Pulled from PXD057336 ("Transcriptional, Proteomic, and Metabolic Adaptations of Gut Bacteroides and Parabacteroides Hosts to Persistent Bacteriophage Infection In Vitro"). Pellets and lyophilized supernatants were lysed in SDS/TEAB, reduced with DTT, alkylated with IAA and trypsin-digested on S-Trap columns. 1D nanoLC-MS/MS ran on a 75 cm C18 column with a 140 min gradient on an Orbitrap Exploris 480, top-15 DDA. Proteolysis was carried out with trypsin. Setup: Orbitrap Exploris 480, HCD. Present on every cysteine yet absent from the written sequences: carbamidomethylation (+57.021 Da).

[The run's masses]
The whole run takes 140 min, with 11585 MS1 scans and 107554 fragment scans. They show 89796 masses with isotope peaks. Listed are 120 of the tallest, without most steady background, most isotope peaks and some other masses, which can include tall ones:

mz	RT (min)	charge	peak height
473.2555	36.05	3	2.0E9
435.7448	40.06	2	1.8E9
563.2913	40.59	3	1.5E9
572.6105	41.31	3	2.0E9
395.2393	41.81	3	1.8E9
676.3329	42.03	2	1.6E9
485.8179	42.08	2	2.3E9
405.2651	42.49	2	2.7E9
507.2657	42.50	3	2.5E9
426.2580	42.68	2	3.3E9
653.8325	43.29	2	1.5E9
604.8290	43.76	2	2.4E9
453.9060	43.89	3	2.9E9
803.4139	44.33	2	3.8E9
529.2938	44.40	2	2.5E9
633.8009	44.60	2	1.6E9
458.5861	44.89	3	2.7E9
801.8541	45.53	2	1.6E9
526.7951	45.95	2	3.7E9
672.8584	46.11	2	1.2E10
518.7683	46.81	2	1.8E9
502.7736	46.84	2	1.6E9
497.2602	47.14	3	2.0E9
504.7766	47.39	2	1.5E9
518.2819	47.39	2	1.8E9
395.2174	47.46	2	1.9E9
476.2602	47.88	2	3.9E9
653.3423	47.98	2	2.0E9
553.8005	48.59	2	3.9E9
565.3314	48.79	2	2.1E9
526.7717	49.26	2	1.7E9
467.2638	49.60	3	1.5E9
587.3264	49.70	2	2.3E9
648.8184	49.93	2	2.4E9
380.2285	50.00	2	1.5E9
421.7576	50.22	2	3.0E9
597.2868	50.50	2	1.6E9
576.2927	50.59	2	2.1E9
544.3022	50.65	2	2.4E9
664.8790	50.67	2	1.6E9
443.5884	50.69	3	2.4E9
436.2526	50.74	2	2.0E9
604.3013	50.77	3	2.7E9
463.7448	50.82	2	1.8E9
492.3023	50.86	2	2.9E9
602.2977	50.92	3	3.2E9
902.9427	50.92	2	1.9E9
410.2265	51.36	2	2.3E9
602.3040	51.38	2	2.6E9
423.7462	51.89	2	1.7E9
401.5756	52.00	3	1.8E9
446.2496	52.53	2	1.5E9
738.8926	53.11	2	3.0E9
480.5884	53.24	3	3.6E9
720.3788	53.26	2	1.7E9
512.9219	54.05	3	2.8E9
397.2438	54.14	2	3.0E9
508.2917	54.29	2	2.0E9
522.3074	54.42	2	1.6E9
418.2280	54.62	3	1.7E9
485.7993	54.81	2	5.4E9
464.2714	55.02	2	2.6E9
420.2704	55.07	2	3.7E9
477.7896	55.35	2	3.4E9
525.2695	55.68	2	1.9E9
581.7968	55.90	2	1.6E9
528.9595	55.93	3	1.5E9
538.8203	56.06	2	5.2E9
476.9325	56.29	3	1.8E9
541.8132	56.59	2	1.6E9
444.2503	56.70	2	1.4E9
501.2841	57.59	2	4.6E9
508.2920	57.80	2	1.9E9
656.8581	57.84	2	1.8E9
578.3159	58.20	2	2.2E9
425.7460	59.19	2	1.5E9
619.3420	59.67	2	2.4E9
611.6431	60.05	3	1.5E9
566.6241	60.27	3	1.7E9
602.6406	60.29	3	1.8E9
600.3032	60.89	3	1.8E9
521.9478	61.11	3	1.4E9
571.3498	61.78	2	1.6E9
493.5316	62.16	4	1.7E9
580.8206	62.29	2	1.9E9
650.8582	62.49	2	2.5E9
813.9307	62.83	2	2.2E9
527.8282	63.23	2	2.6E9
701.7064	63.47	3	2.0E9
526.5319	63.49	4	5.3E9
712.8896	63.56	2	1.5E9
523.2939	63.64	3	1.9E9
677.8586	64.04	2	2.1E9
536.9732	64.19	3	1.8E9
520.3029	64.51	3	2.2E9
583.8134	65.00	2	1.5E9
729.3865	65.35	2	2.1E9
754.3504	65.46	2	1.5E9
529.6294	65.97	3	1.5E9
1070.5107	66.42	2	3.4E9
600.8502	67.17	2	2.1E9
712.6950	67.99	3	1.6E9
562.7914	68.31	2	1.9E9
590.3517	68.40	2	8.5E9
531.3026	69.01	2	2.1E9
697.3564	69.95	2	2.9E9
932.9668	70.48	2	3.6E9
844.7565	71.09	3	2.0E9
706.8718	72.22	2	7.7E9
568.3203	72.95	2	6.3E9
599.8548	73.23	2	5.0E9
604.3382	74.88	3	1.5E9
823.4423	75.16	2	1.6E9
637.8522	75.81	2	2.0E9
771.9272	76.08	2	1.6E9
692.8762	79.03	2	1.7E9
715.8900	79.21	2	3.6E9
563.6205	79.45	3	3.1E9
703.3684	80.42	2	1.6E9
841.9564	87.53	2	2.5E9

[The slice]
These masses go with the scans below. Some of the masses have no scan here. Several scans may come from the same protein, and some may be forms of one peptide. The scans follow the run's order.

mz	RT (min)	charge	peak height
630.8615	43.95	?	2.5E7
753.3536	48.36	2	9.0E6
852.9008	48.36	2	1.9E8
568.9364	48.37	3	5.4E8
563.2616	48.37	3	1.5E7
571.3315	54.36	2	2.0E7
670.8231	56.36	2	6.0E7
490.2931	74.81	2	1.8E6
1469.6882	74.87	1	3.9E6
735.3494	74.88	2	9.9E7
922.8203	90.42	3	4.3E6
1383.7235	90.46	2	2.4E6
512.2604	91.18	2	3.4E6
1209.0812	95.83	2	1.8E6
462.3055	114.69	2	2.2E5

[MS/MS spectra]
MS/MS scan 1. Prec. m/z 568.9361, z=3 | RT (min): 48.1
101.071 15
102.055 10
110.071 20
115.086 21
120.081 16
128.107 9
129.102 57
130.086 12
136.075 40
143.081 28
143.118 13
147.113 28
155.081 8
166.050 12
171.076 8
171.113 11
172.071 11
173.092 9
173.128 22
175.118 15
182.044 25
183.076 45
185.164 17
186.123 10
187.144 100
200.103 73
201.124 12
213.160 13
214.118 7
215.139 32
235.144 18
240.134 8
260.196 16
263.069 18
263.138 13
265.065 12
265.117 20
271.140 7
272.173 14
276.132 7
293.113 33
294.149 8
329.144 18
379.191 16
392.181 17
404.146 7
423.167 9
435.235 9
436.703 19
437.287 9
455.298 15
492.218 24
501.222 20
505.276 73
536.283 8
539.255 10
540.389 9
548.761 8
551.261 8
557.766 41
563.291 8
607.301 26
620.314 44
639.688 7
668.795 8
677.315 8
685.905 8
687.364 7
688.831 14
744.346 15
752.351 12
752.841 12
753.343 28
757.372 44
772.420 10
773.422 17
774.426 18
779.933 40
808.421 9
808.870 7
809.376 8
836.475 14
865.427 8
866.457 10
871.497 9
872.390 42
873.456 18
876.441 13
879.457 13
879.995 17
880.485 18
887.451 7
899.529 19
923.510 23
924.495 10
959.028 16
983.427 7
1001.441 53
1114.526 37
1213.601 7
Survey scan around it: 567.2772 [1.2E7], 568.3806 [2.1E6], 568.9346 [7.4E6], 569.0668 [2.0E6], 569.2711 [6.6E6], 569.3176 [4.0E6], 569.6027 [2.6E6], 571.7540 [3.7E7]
Hits:
#1 AQEYVIEDHGQYPR (very strong, 99%)
From: DUF3127 domain-containing protein (DWX27_07725, A0A3E4KNS5, Bacteroides intestinalis)
Assignments:
immonium Q 101.071
immonium E 102.055
immonium H 110.071
immonium Y 136.075
y1 175.118
b2-NH3 183.076
b2 200.103
y2 272.173
b3 329.144
y6++ 379.191
int EYV 392.181
y3 435.235
y7++ 436.703
y8++ 501.222
y9-H2O++ 548.761
y9++ 557.766
y4 563.291
y10++ 607.301
y5 620.314
y11++ 688.831
y12-H2O++ 744.346
y12++ 753.343
y6 757.372
y13-NH3++ 808.870
y13-NH3++ isotope 809.376
y7 872.390
y8-H2O 983.427
y8 1001.441
y9 1114.526
y10 1213.601

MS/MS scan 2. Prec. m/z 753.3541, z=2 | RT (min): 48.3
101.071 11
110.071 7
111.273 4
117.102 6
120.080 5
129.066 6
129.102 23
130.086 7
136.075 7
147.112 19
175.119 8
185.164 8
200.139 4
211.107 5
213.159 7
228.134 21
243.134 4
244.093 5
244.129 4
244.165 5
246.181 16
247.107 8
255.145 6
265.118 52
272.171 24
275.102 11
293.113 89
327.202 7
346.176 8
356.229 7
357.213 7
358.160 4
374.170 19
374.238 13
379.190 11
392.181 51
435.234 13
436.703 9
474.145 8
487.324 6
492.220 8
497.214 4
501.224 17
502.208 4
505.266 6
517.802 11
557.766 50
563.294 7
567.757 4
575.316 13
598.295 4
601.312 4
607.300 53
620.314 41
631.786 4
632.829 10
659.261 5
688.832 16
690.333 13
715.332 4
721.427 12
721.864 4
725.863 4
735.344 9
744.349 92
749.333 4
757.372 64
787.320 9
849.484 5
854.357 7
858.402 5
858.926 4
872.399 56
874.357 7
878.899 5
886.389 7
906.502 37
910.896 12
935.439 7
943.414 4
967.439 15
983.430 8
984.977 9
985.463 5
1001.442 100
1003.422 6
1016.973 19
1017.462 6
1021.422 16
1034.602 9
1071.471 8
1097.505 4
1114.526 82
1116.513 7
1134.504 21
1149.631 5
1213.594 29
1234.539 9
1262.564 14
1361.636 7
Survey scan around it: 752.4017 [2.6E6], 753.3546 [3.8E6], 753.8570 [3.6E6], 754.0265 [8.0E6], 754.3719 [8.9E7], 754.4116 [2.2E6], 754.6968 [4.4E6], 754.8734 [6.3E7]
Relative to scan 1, the neutral mass is about 199.09 Da lighter. The two peak together, so the shorter may have broken off the longer in the ion source. Shared peaks include scan 1's y7++, y8, y8++, y9, y9++, y10, y10++ and y11++.
Hits:
#1 EYVIEDHGQYPR (very strong, 99%)
From: DUF3127 domain-containing protein (DWX27_07725, A0A3E4KNS5, Bacteroides intestinalis)
Assignments:
immonium Q 101.071
immonium H 110.071
immonium Y 136.075
y1 175.119
int VI-CO 185.164
int VI 213.159
int IE 243.134
y2-NH3 255.145
a2 265.118
y2 272.171
b2-H2O 275.102
b2 293.113
int IED 358.160
b3-H2O 374.170
y6++ 379.190
b3 392.181
y3 435.234
y7++ 436.703
y8-H2O++ 492.220
y8++ 501.224
b4 505.266
y9++ 557.766
y4 563.294
y10-H2O++ 598.295
y10++ 607.300
y5 620.314
y11++ 688.832
p-H2O++ 744.349
b6 749.333
y6 757.372
a7 858.402
y7 872.399
b7 886.389
b8 943.414
y8-H2O 983.430
y8 1001.442
b9 1071.471
y9-NH3 1097.505
y9 1114.526
y10 1213.594
b10 1234.539

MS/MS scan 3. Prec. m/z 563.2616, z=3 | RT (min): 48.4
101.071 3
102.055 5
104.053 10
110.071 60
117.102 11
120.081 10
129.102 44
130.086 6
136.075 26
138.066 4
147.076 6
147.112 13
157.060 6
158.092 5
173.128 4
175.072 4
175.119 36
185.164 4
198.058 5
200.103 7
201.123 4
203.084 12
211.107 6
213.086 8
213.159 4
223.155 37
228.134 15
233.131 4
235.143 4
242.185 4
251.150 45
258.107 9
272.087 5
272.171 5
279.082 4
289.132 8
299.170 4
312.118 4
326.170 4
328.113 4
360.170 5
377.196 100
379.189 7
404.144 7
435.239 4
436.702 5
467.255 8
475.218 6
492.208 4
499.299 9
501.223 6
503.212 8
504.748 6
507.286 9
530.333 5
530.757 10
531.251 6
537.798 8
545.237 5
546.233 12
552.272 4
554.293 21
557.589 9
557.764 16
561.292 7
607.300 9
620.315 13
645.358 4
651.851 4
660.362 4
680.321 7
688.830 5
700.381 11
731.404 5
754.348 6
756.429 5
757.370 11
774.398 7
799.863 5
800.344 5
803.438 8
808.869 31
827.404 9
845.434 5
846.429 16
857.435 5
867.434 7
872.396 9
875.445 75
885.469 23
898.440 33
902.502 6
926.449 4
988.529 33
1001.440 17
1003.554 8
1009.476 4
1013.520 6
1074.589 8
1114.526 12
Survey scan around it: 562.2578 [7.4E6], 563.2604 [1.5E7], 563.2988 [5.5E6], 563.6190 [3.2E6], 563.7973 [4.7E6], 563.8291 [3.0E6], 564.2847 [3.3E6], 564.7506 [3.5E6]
Compared with scan 1, this peptide measures about 17.02 Da lighter. The peaks in common include scan 1's y7, y7++, y8, y8++, y9, y9++, y10++ and y11++. Moved by the same mass: scan 1's b3 to 312.118.
Hits:
#1 AQ[Ammonia-loss]EYVIEDHGQYPR (weak, 50%)
From: DUF3127 domain-containing protein (DWX27_07725, A0A3E4KNS5, Bacteroides intestinalis), if the peptide is right
Assignments:
immonium Q 101.071
immonium E 102.055
immonium H 110.071
immonium Y 136.075
y1-NH3 158.092
y1 175.119
y2 272.171
b3 312.118
y6++ 379.189
int Q[Ammonia-loss]EY 404.144
y3 435.239
y7++ 436.702
y8++ 501.223
int Q[Ammonia-loss]EYV 503.212
p-NH3+++ 557.589
y9++ 557.764
y10++ 607.300
y5 620.315
y11-NH3++ 680.321
y11++ 688.830
y6 757.370
y13-H2O++ 799.863
y13++ 808.869
y7 872.396
y8 1001.440
y9 1114.526

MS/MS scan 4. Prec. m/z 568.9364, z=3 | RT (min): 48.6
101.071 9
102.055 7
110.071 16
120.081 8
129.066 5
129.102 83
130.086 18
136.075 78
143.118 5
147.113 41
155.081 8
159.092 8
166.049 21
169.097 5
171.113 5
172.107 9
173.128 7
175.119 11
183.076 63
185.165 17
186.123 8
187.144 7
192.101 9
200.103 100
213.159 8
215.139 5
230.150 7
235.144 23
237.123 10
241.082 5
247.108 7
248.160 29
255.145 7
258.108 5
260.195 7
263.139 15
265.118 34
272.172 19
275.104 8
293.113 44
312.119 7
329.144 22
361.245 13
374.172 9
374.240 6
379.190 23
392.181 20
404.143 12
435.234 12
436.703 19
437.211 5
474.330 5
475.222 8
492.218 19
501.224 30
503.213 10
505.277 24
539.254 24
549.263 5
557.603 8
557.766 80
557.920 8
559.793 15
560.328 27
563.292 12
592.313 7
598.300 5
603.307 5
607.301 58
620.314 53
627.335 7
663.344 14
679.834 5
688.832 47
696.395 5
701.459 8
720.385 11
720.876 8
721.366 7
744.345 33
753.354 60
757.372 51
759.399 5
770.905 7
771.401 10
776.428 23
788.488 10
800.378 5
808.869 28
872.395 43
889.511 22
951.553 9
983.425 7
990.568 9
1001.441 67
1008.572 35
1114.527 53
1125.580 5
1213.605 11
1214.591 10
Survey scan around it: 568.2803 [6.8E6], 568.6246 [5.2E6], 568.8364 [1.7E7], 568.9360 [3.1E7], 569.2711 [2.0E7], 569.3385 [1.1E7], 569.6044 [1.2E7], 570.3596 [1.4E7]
Same precursor as scan 1 and at about the same time. Shared peaks include scan 1's y7++, y8, y8++, y9, y9++, y10++, y11++ and y12++.
Hits:
#1 AQEYVIEDHGQYPR (very strong, 99%)
From: DUF3127 domain-containing protein (DWX27_07725, A0A3E4KNS5, Bacteroides intestinalis)
Assignments:
immonium Q 101.071
immonium E 102.055
immonium H 110.071
immonium Y 136.075
a2 172.107
y1 175.119
b2-NH3 183.076
int VI-CO 185.165
b2 200.103
int VI 213.159
int YV-CO 235.144
y2-NH3 255.145
int QE 258.108
int YV 263.139
int EY-CO 265.118
y2 272.172
int EY-H2O 275.104
int EY 293.113
b3-NH3 312.119
b3 329.144
int EYV-H2O 374.172
y6++ 379.190
int EYV 392.181
y3 435.234
y7++ 436.703
y8++ 501.224
y9++ 557.766
y4 563.292
y10-H2O++ 598.300
y10++ 607.301
y5 620.314
y11++ 688.832
y12-H2O++ 744.345
y12++ 753.354
y6 757.372
y13-NH3++ 808.869
y7 872.395
y8-H2O 983.425
y8 1001.441
y9 1114.527

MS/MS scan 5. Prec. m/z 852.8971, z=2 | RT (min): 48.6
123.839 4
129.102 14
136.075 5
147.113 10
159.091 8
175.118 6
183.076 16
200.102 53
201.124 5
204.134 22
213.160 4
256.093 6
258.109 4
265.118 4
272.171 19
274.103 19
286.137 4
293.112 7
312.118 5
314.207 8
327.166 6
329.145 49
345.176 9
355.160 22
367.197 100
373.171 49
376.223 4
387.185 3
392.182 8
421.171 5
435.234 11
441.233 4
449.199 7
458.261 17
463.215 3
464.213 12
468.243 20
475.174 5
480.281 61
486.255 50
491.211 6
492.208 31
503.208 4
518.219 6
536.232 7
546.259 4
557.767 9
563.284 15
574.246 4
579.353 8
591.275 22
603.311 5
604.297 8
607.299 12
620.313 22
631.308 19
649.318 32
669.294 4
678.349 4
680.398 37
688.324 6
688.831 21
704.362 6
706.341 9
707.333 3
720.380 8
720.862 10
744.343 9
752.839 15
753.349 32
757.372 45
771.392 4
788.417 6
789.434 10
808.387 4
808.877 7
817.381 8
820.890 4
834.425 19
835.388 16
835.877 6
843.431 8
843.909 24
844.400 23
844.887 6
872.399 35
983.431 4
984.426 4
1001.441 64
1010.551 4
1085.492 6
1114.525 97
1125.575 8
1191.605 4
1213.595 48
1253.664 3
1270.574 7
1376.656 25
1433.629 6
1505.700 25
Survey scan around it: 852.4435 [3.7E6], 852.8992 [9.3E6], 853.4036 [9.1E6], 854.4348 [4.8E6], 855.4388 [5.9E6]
Same neutral mass as scan 1, in a different charge state and at about the same time. Recurring here: scan 1's y7, y8, y9, y9++, y10, y10++, y11++ and y12++.
Hits:
#1 AQEYVIEDHGQYPR (very strong, 99%)
From: DUF3127 domain-containing protein (DWX27_07725, A0A3E4KNS5, Bacteroides intestinalis)
Assignments:
immonium Y 136.075
y1 175.118
b2-NH3 183.076
b2 200.102
int VI 213.160
int QE 258.109
int EY-CO 265.118
y2 272.171
int EY 293.112
b3-NH3 312.118
b3 329.145
int YVI 376.223
int EYV 392.182
int QEY 421.171
y3 435.234
a4 464.213
b4 492.208
y9++ 557.767
a5 563.284
b5-NH3 574.246
b5 591.275
y10++ 607.299
y5 620.313
y11++ 688.831
b6 704.362
y12-H2O++ 744.343
y12++ 753.349
y6 757.372
y13++ 817.381
y7 872.399
y8-H2O 983.431
y8-H2O isotope 984.426
y8 1001.441
b9 1085.492
y9 1114.525
y10 1213.595
b11 1270.574
y11 1376.656
b12 1433.629
y12 1505.700

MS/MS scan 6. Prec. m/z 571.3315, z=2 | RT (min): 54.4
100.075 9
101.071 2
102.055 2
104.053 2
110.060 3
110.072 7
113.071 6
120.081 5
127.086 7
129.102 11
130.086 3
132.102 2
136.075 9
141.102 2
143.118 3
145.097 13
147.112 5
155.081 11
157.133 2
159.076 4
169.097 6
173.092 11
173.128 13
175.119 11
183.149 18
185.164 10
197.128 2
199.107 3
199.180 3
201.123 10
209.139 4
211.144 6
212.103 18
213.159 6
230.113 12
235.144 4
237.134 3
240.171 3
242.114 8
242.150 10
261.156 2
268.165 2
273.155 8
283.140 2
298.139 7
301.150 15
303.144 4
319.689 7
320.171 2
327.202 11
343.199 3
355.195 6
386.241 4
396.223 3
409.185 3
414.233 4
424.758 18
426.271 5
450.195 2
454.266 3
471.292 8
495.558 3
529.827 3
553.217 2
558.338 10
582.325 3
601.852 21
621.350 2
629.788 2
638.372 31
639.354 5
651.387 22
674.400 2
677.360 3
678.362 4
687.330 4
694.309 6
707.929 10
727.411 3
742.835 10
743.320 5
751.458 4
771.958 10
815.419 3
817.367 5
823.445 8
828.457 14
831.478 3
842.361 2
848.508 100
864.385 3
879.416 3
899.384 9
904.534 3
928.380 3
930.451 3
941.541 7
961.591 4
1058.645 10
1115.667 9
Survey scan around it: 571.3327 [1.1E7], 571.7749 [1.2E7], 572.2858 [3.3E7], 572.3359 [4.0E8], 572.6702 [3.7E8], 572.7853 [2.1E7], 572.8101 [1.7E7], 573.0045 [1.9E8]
Hits:
#1 VTLRIDEAPK (strong, 90%)
From: Glycosyl hydrolase (F6S82_24475, A0A5N0LBG3, Bacteroides xylanisolvens)
Assignments:
immonium E 102.055
y1-H2O 129.102
y1-NH3 130.086
y1 147.112
a2 173.128
b2 201.123
b7++ 414.233
y7 828.457
y8 941.541

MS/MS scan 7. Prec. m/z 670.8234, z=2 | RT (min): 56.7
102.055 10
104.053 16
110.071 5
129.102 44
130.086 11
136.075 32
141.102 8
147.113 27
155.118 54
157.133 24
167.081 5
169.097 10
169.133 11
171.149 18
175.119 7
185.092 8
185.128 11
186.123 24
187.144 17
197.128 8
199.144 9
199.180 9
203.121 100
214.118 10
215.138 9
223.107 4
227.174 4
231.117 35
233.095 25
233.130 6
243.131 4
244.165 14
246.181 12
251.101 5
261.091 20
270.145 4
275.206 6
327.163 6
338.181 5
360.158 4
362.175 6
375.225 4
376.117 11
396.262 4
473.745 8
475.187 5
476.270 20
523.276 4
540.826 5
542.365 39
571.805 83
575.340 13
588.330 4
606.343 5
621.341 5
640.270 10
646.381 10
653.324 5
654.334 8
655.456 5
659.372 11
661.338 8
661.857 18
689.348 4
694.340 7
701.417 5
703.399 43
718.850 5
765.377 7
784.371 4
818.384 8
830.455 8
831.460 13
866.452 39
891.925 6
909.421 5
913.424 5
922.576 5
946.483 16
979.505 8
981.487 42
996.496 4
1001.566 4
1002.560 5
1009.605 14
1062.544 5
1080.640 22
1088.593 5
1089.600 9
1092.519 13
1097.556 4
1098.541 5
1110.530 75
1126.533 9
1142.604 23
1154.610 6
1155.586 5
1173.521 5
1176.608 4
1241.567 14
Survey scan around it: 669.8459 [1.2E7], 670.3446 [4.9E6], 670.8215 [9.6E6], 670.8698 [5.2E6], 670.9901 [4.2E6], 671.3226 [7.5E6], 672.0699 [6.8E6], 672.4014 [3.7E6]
Hits:
#1 VMEDYGAVTEVK (very strong, 99%)
From: RNA-binding protein (DWX27_21715, A0AAQ0LKS0, Bacteroides intestinalis)
Assignments:
immonium E 102.055
immonium M 104.053
y1-H2O 129.102
y1-NH3 130.086
immonium Y 136.075
y1 147.113
a2 203.121
b2 231.117
y2 246.181
b3 360.158
y3 375.225
int MED 376.117
b4 475.187
y4 476.270
y5 575.340
y6 646.381
y7 703.399
y8 866.452
y9 981.487
y10-H2O 1092.519
y10 1110.530
y11 1241.567

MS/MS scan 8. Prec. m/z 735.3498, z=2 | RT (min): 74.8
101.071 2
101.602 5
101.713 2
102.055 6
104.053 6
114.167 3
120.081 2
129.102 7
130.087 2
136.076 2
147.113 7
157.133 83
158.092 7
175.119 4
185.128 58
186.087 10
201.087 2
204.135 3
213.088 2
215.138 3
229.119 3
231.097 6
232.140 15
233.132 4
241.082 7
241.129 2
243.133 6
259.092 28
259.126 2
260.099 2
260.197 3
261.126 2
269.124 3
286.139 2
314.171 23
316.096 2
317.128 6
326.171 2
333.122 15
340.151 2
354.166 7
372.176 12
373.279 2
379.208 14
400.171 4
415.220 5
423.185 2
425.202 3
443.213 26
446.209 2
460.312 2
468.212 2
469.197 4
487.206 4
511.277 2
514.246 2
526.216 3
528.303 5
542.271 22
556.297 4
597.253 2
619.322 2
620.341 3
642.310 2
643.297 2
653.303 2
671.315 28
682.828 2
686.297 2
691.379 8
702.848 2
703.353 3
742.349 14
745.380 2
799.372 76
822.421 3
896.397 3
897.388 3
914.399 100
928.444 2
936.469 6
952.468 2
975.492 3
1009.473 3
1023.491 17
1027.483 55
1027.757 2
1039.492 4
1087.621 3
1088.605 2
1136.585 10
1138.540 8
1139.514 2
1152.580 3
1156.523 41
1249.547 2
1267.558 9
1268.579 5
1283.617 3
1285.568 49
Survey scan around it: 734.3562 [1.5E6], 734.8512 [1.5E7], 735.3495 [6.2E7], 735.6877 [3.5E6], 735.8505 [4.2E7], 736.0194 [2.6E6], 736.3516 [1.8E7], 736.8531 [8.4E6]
Hits:
#1 AIEELDGAEYFGR (very strong, 99%)
From: RNA-binding protein (DWX27_21715, A0AAQ0LKS0, Bacteroides intestinalis)
Assignments:
immonium E 102.055
immonium F 120.081
immonium Y 136.076
a2 157.133
y1-NH3 158.092
y1 175.119
b2 185.128
int AE 201.087
int IE-CO 215.138
int LD 229.119
int EE-CO 231.097
y2 232.140
int EE-H2O 241.082
int IE 243.133
int EE 259.092
int LDG 286.139
b3 314.171
int IEE-H2O 354.166
int IEE 372.176
y3 379.208
a4 415.220
b4-H2O 425.202
b4 443.213
int EELD 487.206
y9++ 514.246
a5 528.303
y4 542.271
b5 556.297
y6 742.349
y8 914.399
y9-H2O 1009.473
y9 1027.483
y10 1156.523
y11-H2O 1267.558
y11 1285.568
Probable second peptide in the scan: NAM[Oxidation]LSNMACSLIK, charge 2, m/z 734.85; its peaks: y1 147.113, b2 186.087, y2 260.197, b3 333.122, y3 373.279, b4 446.209, y4 460.312, y5 620.341, y6 691.379, y7 822.421, y9 1023.491, y10 1136.585, y11 1283.617

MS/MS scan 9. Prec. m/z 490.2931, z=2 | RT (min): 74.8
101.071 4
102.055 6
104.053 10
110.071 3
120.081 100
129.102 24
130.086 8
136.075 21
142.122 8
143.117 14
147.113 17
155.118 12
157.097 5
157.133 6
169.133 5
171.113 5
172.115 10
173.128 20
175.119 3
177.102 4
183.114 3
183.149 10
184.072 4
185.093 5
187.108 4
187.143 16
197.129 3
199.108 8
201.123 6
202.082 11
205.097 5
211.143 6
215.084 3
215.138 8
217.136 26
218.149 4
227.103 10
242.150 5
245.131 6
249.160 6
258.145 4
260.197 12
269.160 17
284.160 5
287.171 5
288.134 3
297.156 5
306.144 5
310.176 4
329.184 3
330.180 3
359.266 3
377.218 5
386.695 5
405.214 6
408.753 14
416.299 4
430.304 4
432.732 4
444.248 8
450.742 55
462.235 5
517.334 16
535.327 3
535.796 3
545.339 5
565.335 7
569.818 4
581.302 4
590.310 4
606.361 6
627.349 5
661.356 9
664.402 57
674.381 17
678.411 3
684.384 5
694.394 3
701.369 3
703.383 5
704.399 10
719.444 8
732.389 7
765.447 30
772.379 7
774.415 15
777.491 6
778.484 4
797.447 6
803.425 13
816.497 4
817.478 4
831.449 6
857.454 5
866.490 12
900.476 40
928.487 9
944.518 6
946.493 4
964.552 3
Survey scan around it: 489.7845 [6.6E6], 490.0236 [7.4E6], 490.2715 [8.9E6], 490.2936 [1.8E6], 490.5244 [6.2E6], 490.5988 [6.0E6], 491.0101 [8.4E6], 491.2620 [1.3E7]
Hits:
#1 LTSLFASLK (very strong, 99%)
From: DUF262 domain-containing protein (DWX27_07565, A0AAQ0RTE5, Bacteroides intestinalis)
Assignments:
immonium F 120.081
y1-H2O 129.102
y1-NH3 130.086
y1 147.113
a2 187.143
b2-H2O 197.129
y4-NH3++ 201.123
b2 215.138
y2 260.197
b3-H2O 284.160
int FAS-H2O 288.134
int FAS 306.144
y5 565.335
y6 678.411
y7 765.447
y8 866.490
Probable second peptide in the scan: FGGKLEAAIGIPEEELRK, charge 4, m/z 490.02; its peaks: b2 205.097, y3 416.299, y4 545.339, y5 674.381, b8 774.415, y6 803.425, y7 900.476, b10 944.518

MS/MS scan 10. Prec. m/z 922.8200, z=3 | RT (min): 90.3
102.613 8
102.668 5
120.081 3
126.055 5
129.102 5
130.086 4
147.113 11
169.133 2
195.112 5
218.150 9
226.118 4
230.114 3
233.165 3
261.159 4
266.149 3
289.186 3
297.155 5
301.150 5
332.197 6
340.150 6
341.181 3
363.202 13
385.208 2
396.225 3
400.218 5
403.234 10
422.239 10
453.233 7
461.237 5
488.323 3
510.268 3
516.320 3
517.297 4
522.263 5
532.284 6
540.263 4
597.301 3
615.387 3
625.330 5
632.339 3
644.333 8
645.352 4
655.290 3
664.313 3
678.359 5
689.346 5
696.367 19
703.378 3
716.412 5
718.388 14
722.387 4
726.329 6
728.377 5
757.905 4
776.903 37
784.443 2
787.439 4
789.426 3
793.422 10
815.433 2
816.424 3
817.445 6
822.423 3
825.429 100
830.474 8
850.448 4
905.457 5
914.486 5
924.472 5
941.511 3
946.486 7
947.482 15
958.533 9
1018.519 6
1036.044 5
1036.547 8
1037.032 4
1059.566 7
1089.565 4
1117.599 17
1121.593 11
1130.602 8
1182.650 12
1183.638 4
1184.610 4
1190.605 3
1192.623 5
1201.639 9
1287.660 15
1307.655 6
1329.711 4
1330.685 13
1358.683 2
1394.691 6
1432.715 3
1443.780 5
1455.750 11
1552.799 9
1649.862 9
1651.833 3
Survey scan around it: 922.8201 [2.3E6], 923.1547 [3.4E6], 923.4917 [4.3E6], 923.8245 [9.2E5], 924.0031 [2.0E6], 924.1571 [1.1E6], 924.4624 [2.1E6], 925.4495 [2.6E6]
Hits:
#1 VSAAAPAGAPGAPVPPPAPTAAPEFLAGDAK (very strong, 99%)
From: DUF3127 domain-containing protein (DWX27_07725, A0A3E4KNS5, Bacteroides intestinalis)
Assignments:
immonium F 120.081
y1-H2O 129.102
y1-NH3 130.086
y1 147.113
int PP 195.112
y2 218.150
int PAG 226.118
int SAA 230.114
int FL-CO 233.165
int FL 261.159
int PPA 266.149
int APAG 297.155
int SAAA 301.150
int FLA 332.197
int APTA 341.181
int PPPA 363.202
b5 400.218
int PGAPV 422.239
y5 461.237
b8 625.330
y13++ 644.333
b9-H2O 678.359
b9 696.367
y7-H2O 703.378
y15++ 728.377
y16++ 776.903
b10 793.422
y17-H2O++ 816.424
y17++ 825.429
b11 850.448
y19-H2O++ 914.486
y9 947.482
y22++ 1036.044
y22++ isotope 1036.547
y11 1089.565
b14 1117.599
y12 1190.605
y13 1287.660
y14 1358.683
y15 1455.750
y16 1552.799
y17 1649.862

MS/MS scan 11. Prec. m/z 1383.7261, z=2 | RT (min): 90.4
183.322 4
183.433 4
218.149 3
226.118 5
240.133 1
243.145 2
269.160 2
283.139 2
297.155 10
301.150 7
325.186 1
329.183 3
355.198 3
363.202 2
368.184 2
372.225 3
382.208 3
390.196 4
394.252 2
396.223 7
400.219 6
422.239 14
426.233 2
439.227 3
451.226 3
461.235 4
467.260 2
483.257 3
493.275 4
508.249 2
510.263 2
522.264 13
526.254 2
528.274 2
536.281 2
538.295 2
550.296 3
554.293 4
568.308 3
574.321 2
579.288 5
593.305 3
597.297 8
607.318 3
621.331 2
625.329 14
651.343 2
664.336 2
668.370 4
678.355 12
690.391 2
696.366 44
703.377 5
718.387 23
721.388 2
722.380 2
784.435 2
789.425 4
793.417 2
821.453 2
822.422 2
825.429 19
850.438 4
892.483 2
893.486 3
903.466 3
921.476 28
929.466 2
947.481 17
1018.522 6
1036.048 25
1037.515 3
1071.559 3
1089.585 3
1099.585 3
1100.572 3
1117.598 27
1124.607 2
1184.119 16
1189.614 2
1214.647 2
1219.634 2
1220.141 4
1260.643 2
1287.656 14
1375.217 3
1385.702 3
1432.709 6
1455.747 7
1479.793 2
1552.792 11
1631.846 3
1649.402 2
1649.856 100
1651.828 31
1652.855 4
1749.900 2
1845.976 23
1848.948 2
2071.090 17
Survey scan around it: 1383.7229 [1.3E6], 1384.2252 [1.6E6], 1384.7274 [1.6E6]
The same neutral mass as scan 10, in a different charge state and at about the same time. The peaks in common include that scan's y5, y9, y13, y15, y16, y17, y17++ and y22++.
Hits:
#1 VSAAAPAGAPGAPVPPPAPTAAPEFLAGDAK (very strong, 99%)
From: DUF3127 domain-containing protein (DWX27_07725, A0A3E4KNS5, Bacteroides intestinalis)
Assignments:
y2 218.149
int PAG 226.118
b3-H2O 240.133
int GAPG 283.139
int APAG 297.155
int SAAA 301.150
int GAPV 325.186
b4 329.183
int PPPA 363.202
a5 372.225
b5-H2O 382.208
y4 390.196
b5 400.219
int PGAPV 422.239
int PAGAPG 451.226
y5 461.235
b7-H2O 550.296
b7 568.308
y6 574.321
b8-H2O 607.318
b8 625.329
a9 668.370
b9-H2O 678.355
b9 696.366
y7-H2O 703.377
y7 721.388
b10 793.417
y17++ 825.429
b11 850.438
a12 893.486
b12-H2O 903.466
b12 921.476
y9-H2O 929.466
y9 947.481
b13 1018.522
y22++ 1036.048
y23++ 1071.559
b14-H2O 1099.585
b14 1117.598
y26++ 1184.119
b15 1214.647
y27++ 1219.634
y27++ isotope 1220.141
y13 1287.656
p-NH3++ 1375.217
y15 1455.747
b18 1479.793
y16 1552.792
y17-H2O 1631.846
y17 1649.856
y19 1845.976
y22 2071.090

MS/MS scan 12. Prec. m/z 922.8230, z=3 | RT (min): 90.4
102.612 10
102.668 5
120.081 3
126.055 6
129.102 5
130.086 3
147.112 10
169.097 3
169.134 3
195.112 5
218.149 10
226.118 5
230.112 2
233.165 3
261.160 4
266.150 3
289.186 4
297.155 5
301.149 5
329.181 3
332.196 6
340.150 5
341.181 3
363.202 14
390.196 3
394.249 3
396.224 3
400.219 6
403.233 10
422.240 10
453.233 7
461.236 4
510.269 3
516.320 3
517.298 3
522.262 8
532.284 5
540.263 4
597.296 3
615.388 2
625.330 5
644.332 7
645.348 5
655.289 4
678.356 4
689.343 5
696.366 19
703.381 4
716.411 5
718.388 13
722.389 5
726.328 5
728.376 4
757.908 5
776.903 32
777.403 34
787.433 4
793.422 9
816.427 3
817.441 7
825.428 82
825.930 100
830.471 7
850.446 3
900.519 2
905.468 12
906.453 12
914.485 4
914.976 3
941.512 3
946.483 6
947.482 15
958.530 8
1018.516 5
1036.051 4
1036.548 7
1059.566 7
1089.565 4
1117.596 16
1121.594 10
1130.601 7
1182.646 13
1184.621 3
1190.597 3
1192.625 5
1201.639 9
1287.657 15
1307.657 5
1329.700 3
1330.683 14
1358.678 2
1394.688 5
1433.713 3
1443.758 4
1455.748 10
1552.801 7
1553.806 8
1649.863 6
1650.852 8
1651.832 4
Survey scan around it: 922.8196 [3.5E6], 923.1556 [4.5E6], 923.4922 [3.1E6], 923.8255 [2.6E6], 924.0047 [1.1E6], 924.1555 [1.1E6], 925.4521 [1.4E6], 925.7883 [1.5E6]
Same precursor as scan 10 and at about the same time. Recurring here: that scan's y13++, y15, y15++, y16, y16++, y17, y17++ and y22++.
Hits:
#1 VSAAAPAGAPGAPVPPPAPTAAPEFLAGDAK (very strong, 99%)
From: DUF3127 domain-containing protein (DWX27_07725, A0A3E4KNS5, Bacteroides intestinalis)
Assignments:
immonium F 120.081
y1-H2O 129.102
y1-NH3 130.086
y1 147.112
b2-H2O 169.097
y2 218.149
int PAG 226.118
int SAA 230.112
int PPA 266.150
int APAG 297.155
int SAAA 301.149
b4 329.181
int FLA 332.196
int APTA 341.181
int PPPA 363.202
y4 390.196
b5 400.219
int PGAPV 422.240
y5 461.236
b8 625.330
y13++ 644.332
b9-H2O 678.356
b9 696.366
y7-H2O 703.381
y15++ 728.376
y16++ 776.903
y16++ isotope 777.403
b10 793.422
y17-H2O++ 816.427
y17++ 825.428
y17++ isotope 825.930
b11 850.446
y19-H2O++ 914.485
y19-NH3++ 914.976
y9 947.482
y22++ 1036.051
y22++ isotope 1036.548
y11 1089.565
b14 1117.596
y12 1190.597
y13 1287.657
y15 1455.748
y16 1552.801
y16 isotope 1553.806
y17 1649.863

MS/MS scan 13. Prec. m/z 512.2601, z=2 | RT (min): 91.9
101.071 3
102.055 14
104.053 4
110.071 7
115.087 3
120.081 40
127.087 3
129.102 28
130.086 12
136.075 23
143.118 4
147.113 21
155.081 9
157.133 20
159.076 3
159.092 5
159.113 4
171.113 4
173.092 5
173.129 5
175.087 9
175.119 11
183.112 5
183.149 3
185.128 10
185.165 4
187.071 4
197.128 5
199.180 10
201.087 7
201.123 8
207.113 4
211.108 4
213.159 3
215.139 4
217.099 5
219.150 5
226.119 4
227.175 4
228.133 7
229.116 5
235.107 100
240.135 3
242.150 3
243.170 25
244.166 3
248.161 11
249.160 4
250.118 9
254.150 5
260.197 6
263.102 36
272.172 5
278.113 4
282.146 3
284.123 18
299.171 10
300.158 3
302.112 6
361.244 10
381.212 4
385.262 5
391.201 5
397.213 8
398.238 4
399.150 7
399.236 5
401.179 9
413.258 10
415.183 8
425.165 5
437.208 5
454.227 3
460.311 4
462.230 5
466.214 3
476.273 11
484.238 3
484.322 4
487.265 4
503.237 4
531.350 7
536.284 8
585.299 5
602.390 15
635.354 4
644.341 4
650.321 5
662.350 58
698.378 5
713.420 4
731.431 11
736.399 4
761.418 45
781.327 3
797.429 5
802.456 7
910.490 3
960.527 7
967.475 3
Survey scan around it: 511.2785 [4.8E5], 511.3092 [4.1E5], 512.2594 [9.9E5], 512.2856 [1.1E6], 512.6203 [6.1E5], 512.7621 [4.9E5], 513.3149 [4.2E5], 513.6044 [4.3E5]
Hits:
#1 DFVWDLTK (very strong, 99%)
From: DUF262 domain-containing protein (DWX27_07565, A0AAQ0RTE5, Bacteroides intestinalis)
Assignments:
immonium F 120.081
y1-H2O 129.102
y1-NH3 130.086
y1 147.113
immonium W 159.092
a2 235.107
y2 248.161
b2 263.102
y3 361.244
y6++ 381.212
int VWD 401.179
y4 476.273
y5-H2O 644.341
y5 662.350
y6 761.418
Probable second peptide in the scan: ALNYISAAEAASLIK, charge 3, m/z 512.29; its peaks: b2 185.128, y2 260.197, b3 299.171, y4 460.311, y5 531.350, y6 602.390, y7 731.431

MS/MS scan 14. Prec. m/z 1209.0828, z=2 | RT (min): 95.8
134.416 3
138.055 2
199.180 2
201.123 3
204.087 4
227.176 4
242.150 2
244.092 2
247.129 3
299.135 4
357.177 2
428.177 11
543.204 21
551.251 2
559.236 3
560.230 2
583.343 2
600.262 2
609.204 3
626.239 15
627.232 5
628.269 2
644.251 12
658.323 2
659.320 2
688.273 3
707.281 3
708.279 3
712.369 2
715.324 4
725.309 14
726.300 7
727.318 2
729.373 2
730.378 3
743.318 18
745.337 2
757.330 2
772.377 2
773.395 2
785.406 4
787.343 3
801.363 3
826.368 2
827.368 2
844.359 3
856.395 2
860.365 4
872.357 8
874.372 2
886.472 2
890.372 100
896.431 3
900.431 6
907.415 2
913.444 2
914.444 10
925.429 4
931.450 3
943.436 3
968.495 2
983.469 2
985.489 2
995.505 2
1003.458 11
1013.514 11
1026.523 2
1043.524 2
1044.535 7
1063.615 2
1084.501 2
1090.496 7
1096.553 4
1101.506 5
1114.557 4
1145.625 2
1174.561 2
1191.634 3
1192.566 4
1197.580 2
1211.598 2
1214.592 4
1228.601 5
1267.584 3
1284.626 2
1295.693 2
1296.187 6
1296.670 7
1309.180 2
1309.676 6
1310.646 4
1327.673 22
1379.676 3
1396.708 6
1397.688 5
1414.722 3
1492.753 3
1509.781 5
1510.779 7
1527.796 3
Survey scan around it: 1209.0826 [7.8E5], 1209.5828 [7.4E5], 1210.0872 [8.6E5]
Hits:
#1 IILQDSDEVTNVSLPSNEDTVE (very strong, 99%)
From: DUF262 domain-containing protein (DWX27_07565, A0AAQ0RTE5, Bacteroides intestinalis)
Assignments:
a2 199.180
int VT 201.123
b2 227.176
int LQ 242.150
int QD 244.092
y2 247.129
int PSN 299.135
int LQD 357.177
int PSNE 428.177
int PSNED 543.204
b5 583.343
int PSNEDT 644.251
y6-H2O 688.273
b7 785.406
y8-H2O 872.357
y8 890.372
b8-H2O 896.431
b8 914.444
b9-H2O 995.505
y9 1003.458
b9 1013.514
y10 1090.496
b10-H2O 1096.553
b10 1114.557
b11-NH3 1211.598
b11 1228.601
b12-H2O 1309.676
b12-NH3 1310.646
b12 1327.673
b13-H2O 1396.708
b13-NH3 1397.688
b13 1414.722
b14-H2O 1509.781
b14-NH3 1510.779
b14 1527.796

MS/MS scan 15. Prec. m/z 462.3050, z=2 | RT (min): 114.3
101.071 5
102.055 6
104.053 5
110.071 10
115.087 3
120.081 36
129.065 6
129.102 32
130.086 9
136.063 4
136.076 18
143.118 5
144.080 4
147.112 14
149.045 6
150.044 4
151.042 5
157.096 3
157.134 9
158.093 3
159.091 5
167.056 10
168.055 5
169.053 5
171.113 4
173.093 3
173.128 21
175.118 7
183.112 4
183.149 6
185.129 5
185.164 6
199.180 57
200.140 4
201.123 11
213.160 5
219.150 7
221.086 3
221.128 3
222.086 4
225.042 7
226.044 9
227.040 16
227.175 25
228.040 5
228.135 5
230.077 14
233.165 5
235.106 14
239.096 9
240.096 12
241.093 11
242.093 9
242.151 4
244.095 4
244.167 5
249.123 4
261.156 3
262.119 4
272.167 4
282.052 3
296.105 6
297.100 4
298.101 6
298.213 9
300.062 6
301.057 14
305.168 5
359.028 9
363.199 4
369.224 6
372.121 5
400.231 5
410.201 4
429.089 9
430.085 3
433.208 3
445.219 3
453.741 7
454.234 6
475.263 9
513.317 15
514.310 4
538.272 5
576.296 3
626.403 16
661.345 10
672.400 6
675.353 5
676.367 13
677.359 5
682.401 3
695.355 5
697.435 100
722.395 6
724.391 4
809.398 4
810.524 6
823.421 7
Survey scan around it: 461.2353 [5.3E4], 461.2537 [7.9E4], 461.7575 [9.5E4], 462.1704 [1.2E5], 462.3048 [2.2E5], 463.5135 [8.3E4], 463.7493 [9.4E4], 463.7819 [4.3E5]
Hits:
#1 IIAILQPR (very strong, 99%)
From: DUF3127 domain-containing protein (DWX27_07725, A0A3E4KNS5, Bacteroides intestinalis)
Assignments:
immonium Q 101.071
y1-NH3 158.093
y1 175.118
a2 199.180
b2 227.175
y2 272.167
b3 298.213
y3 400.231
y4 513.317
y5 626.403
y6 697.435
y7 810.524

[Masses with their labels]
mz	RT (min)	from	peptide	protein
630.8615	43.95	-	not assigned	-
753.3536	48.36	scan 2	EYVIEDHGQYPR	DUF3127 domain-containing protein (A0A3E4KNS5)
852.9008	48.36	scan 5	AQEYVIEDHGQYPR	DUF3127 domain-containing protein (A0A3E4KNS5)
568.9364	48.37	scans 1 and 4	AQEYVIEDHGQYPR	DUF3127 domain-containing protein (A0A3E4KNS5)
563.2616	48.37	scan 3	AQ[Ammonia-loss]EYVIEDHGQYPR (uncertain)	DUF3127 domain-containing protein (A0A3E4KNS5), if the peptide is right
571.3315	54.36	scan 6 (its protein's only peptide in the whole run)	VTLRIDEAPK	Glycosyl hydrolase (A0A5N0LBG3) (rests on one peptide)
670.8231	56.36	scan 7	VMEDYGAVTEVK	RNA-binding protein (A0AAQ0LKS0)
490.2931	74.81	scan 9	LTSLFASLK	DUF262 domain-containing protein (A0AAQ0RTE5)
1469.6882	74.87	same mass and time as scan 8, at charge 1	AIEELDGAEYFGR	RNA-binding protein (A0AAQ0LKS0)
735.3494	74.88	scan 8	AIEELDGAEYFGR	RNA-binding protein (A0AAQ0LKS0)
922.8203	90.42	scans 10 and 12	VSAAAPAGAPGAPVPPPAPTAAPEFLAGDAK	DUF3127 domain-containing protein (A0A3E4KNS5)
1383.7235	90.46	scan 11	VSAAAPAGAPGAPVPPPAPTAAPEFLAGDAK	DUF3127 domain-containing protein (A0A3E4KNS5)
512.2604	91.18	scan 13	DFVWDLTK	DUF262 domain-containing protein (A0AAQ0RTE5)
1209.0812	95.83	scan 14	IILQDSDEVTNVSLPSNEDTVE	DUF262 domain-containing protein (A0AAQ0RTE5)
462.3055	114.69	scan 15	IIAILQPR	DUF3127 domain-containing protein (A0A3E4KNS5)

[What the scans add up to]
- Scans 1, 2, 4, 5, 10, 11, 12 and 15: 4 peptides of DUF3127 domain-containing protein (DWX27_07725, A0A3E4KNS5, Bacteroides intestinalis). These scans cover residues 7-14, 26-39 and 89-119 of its 124 residues. Scan 3 may belong here too.
- Scans 7 and 8: 2 peptides of RNA-binding protein (DWX27_21715, A0AAQ0LKS0, Bacteroides intestinalis). These scans cover residues 20-31 and 58-70 of its 82 residues.
- Scans 9, 13 and 14: 3 peptides of DUF262 domain-containing protein (DWX27_07565, A0AAQ0RTE5, Bacteroides intestinalis). These scans cover residues 31-38, 94-102 and 530-551 of its 551 residues.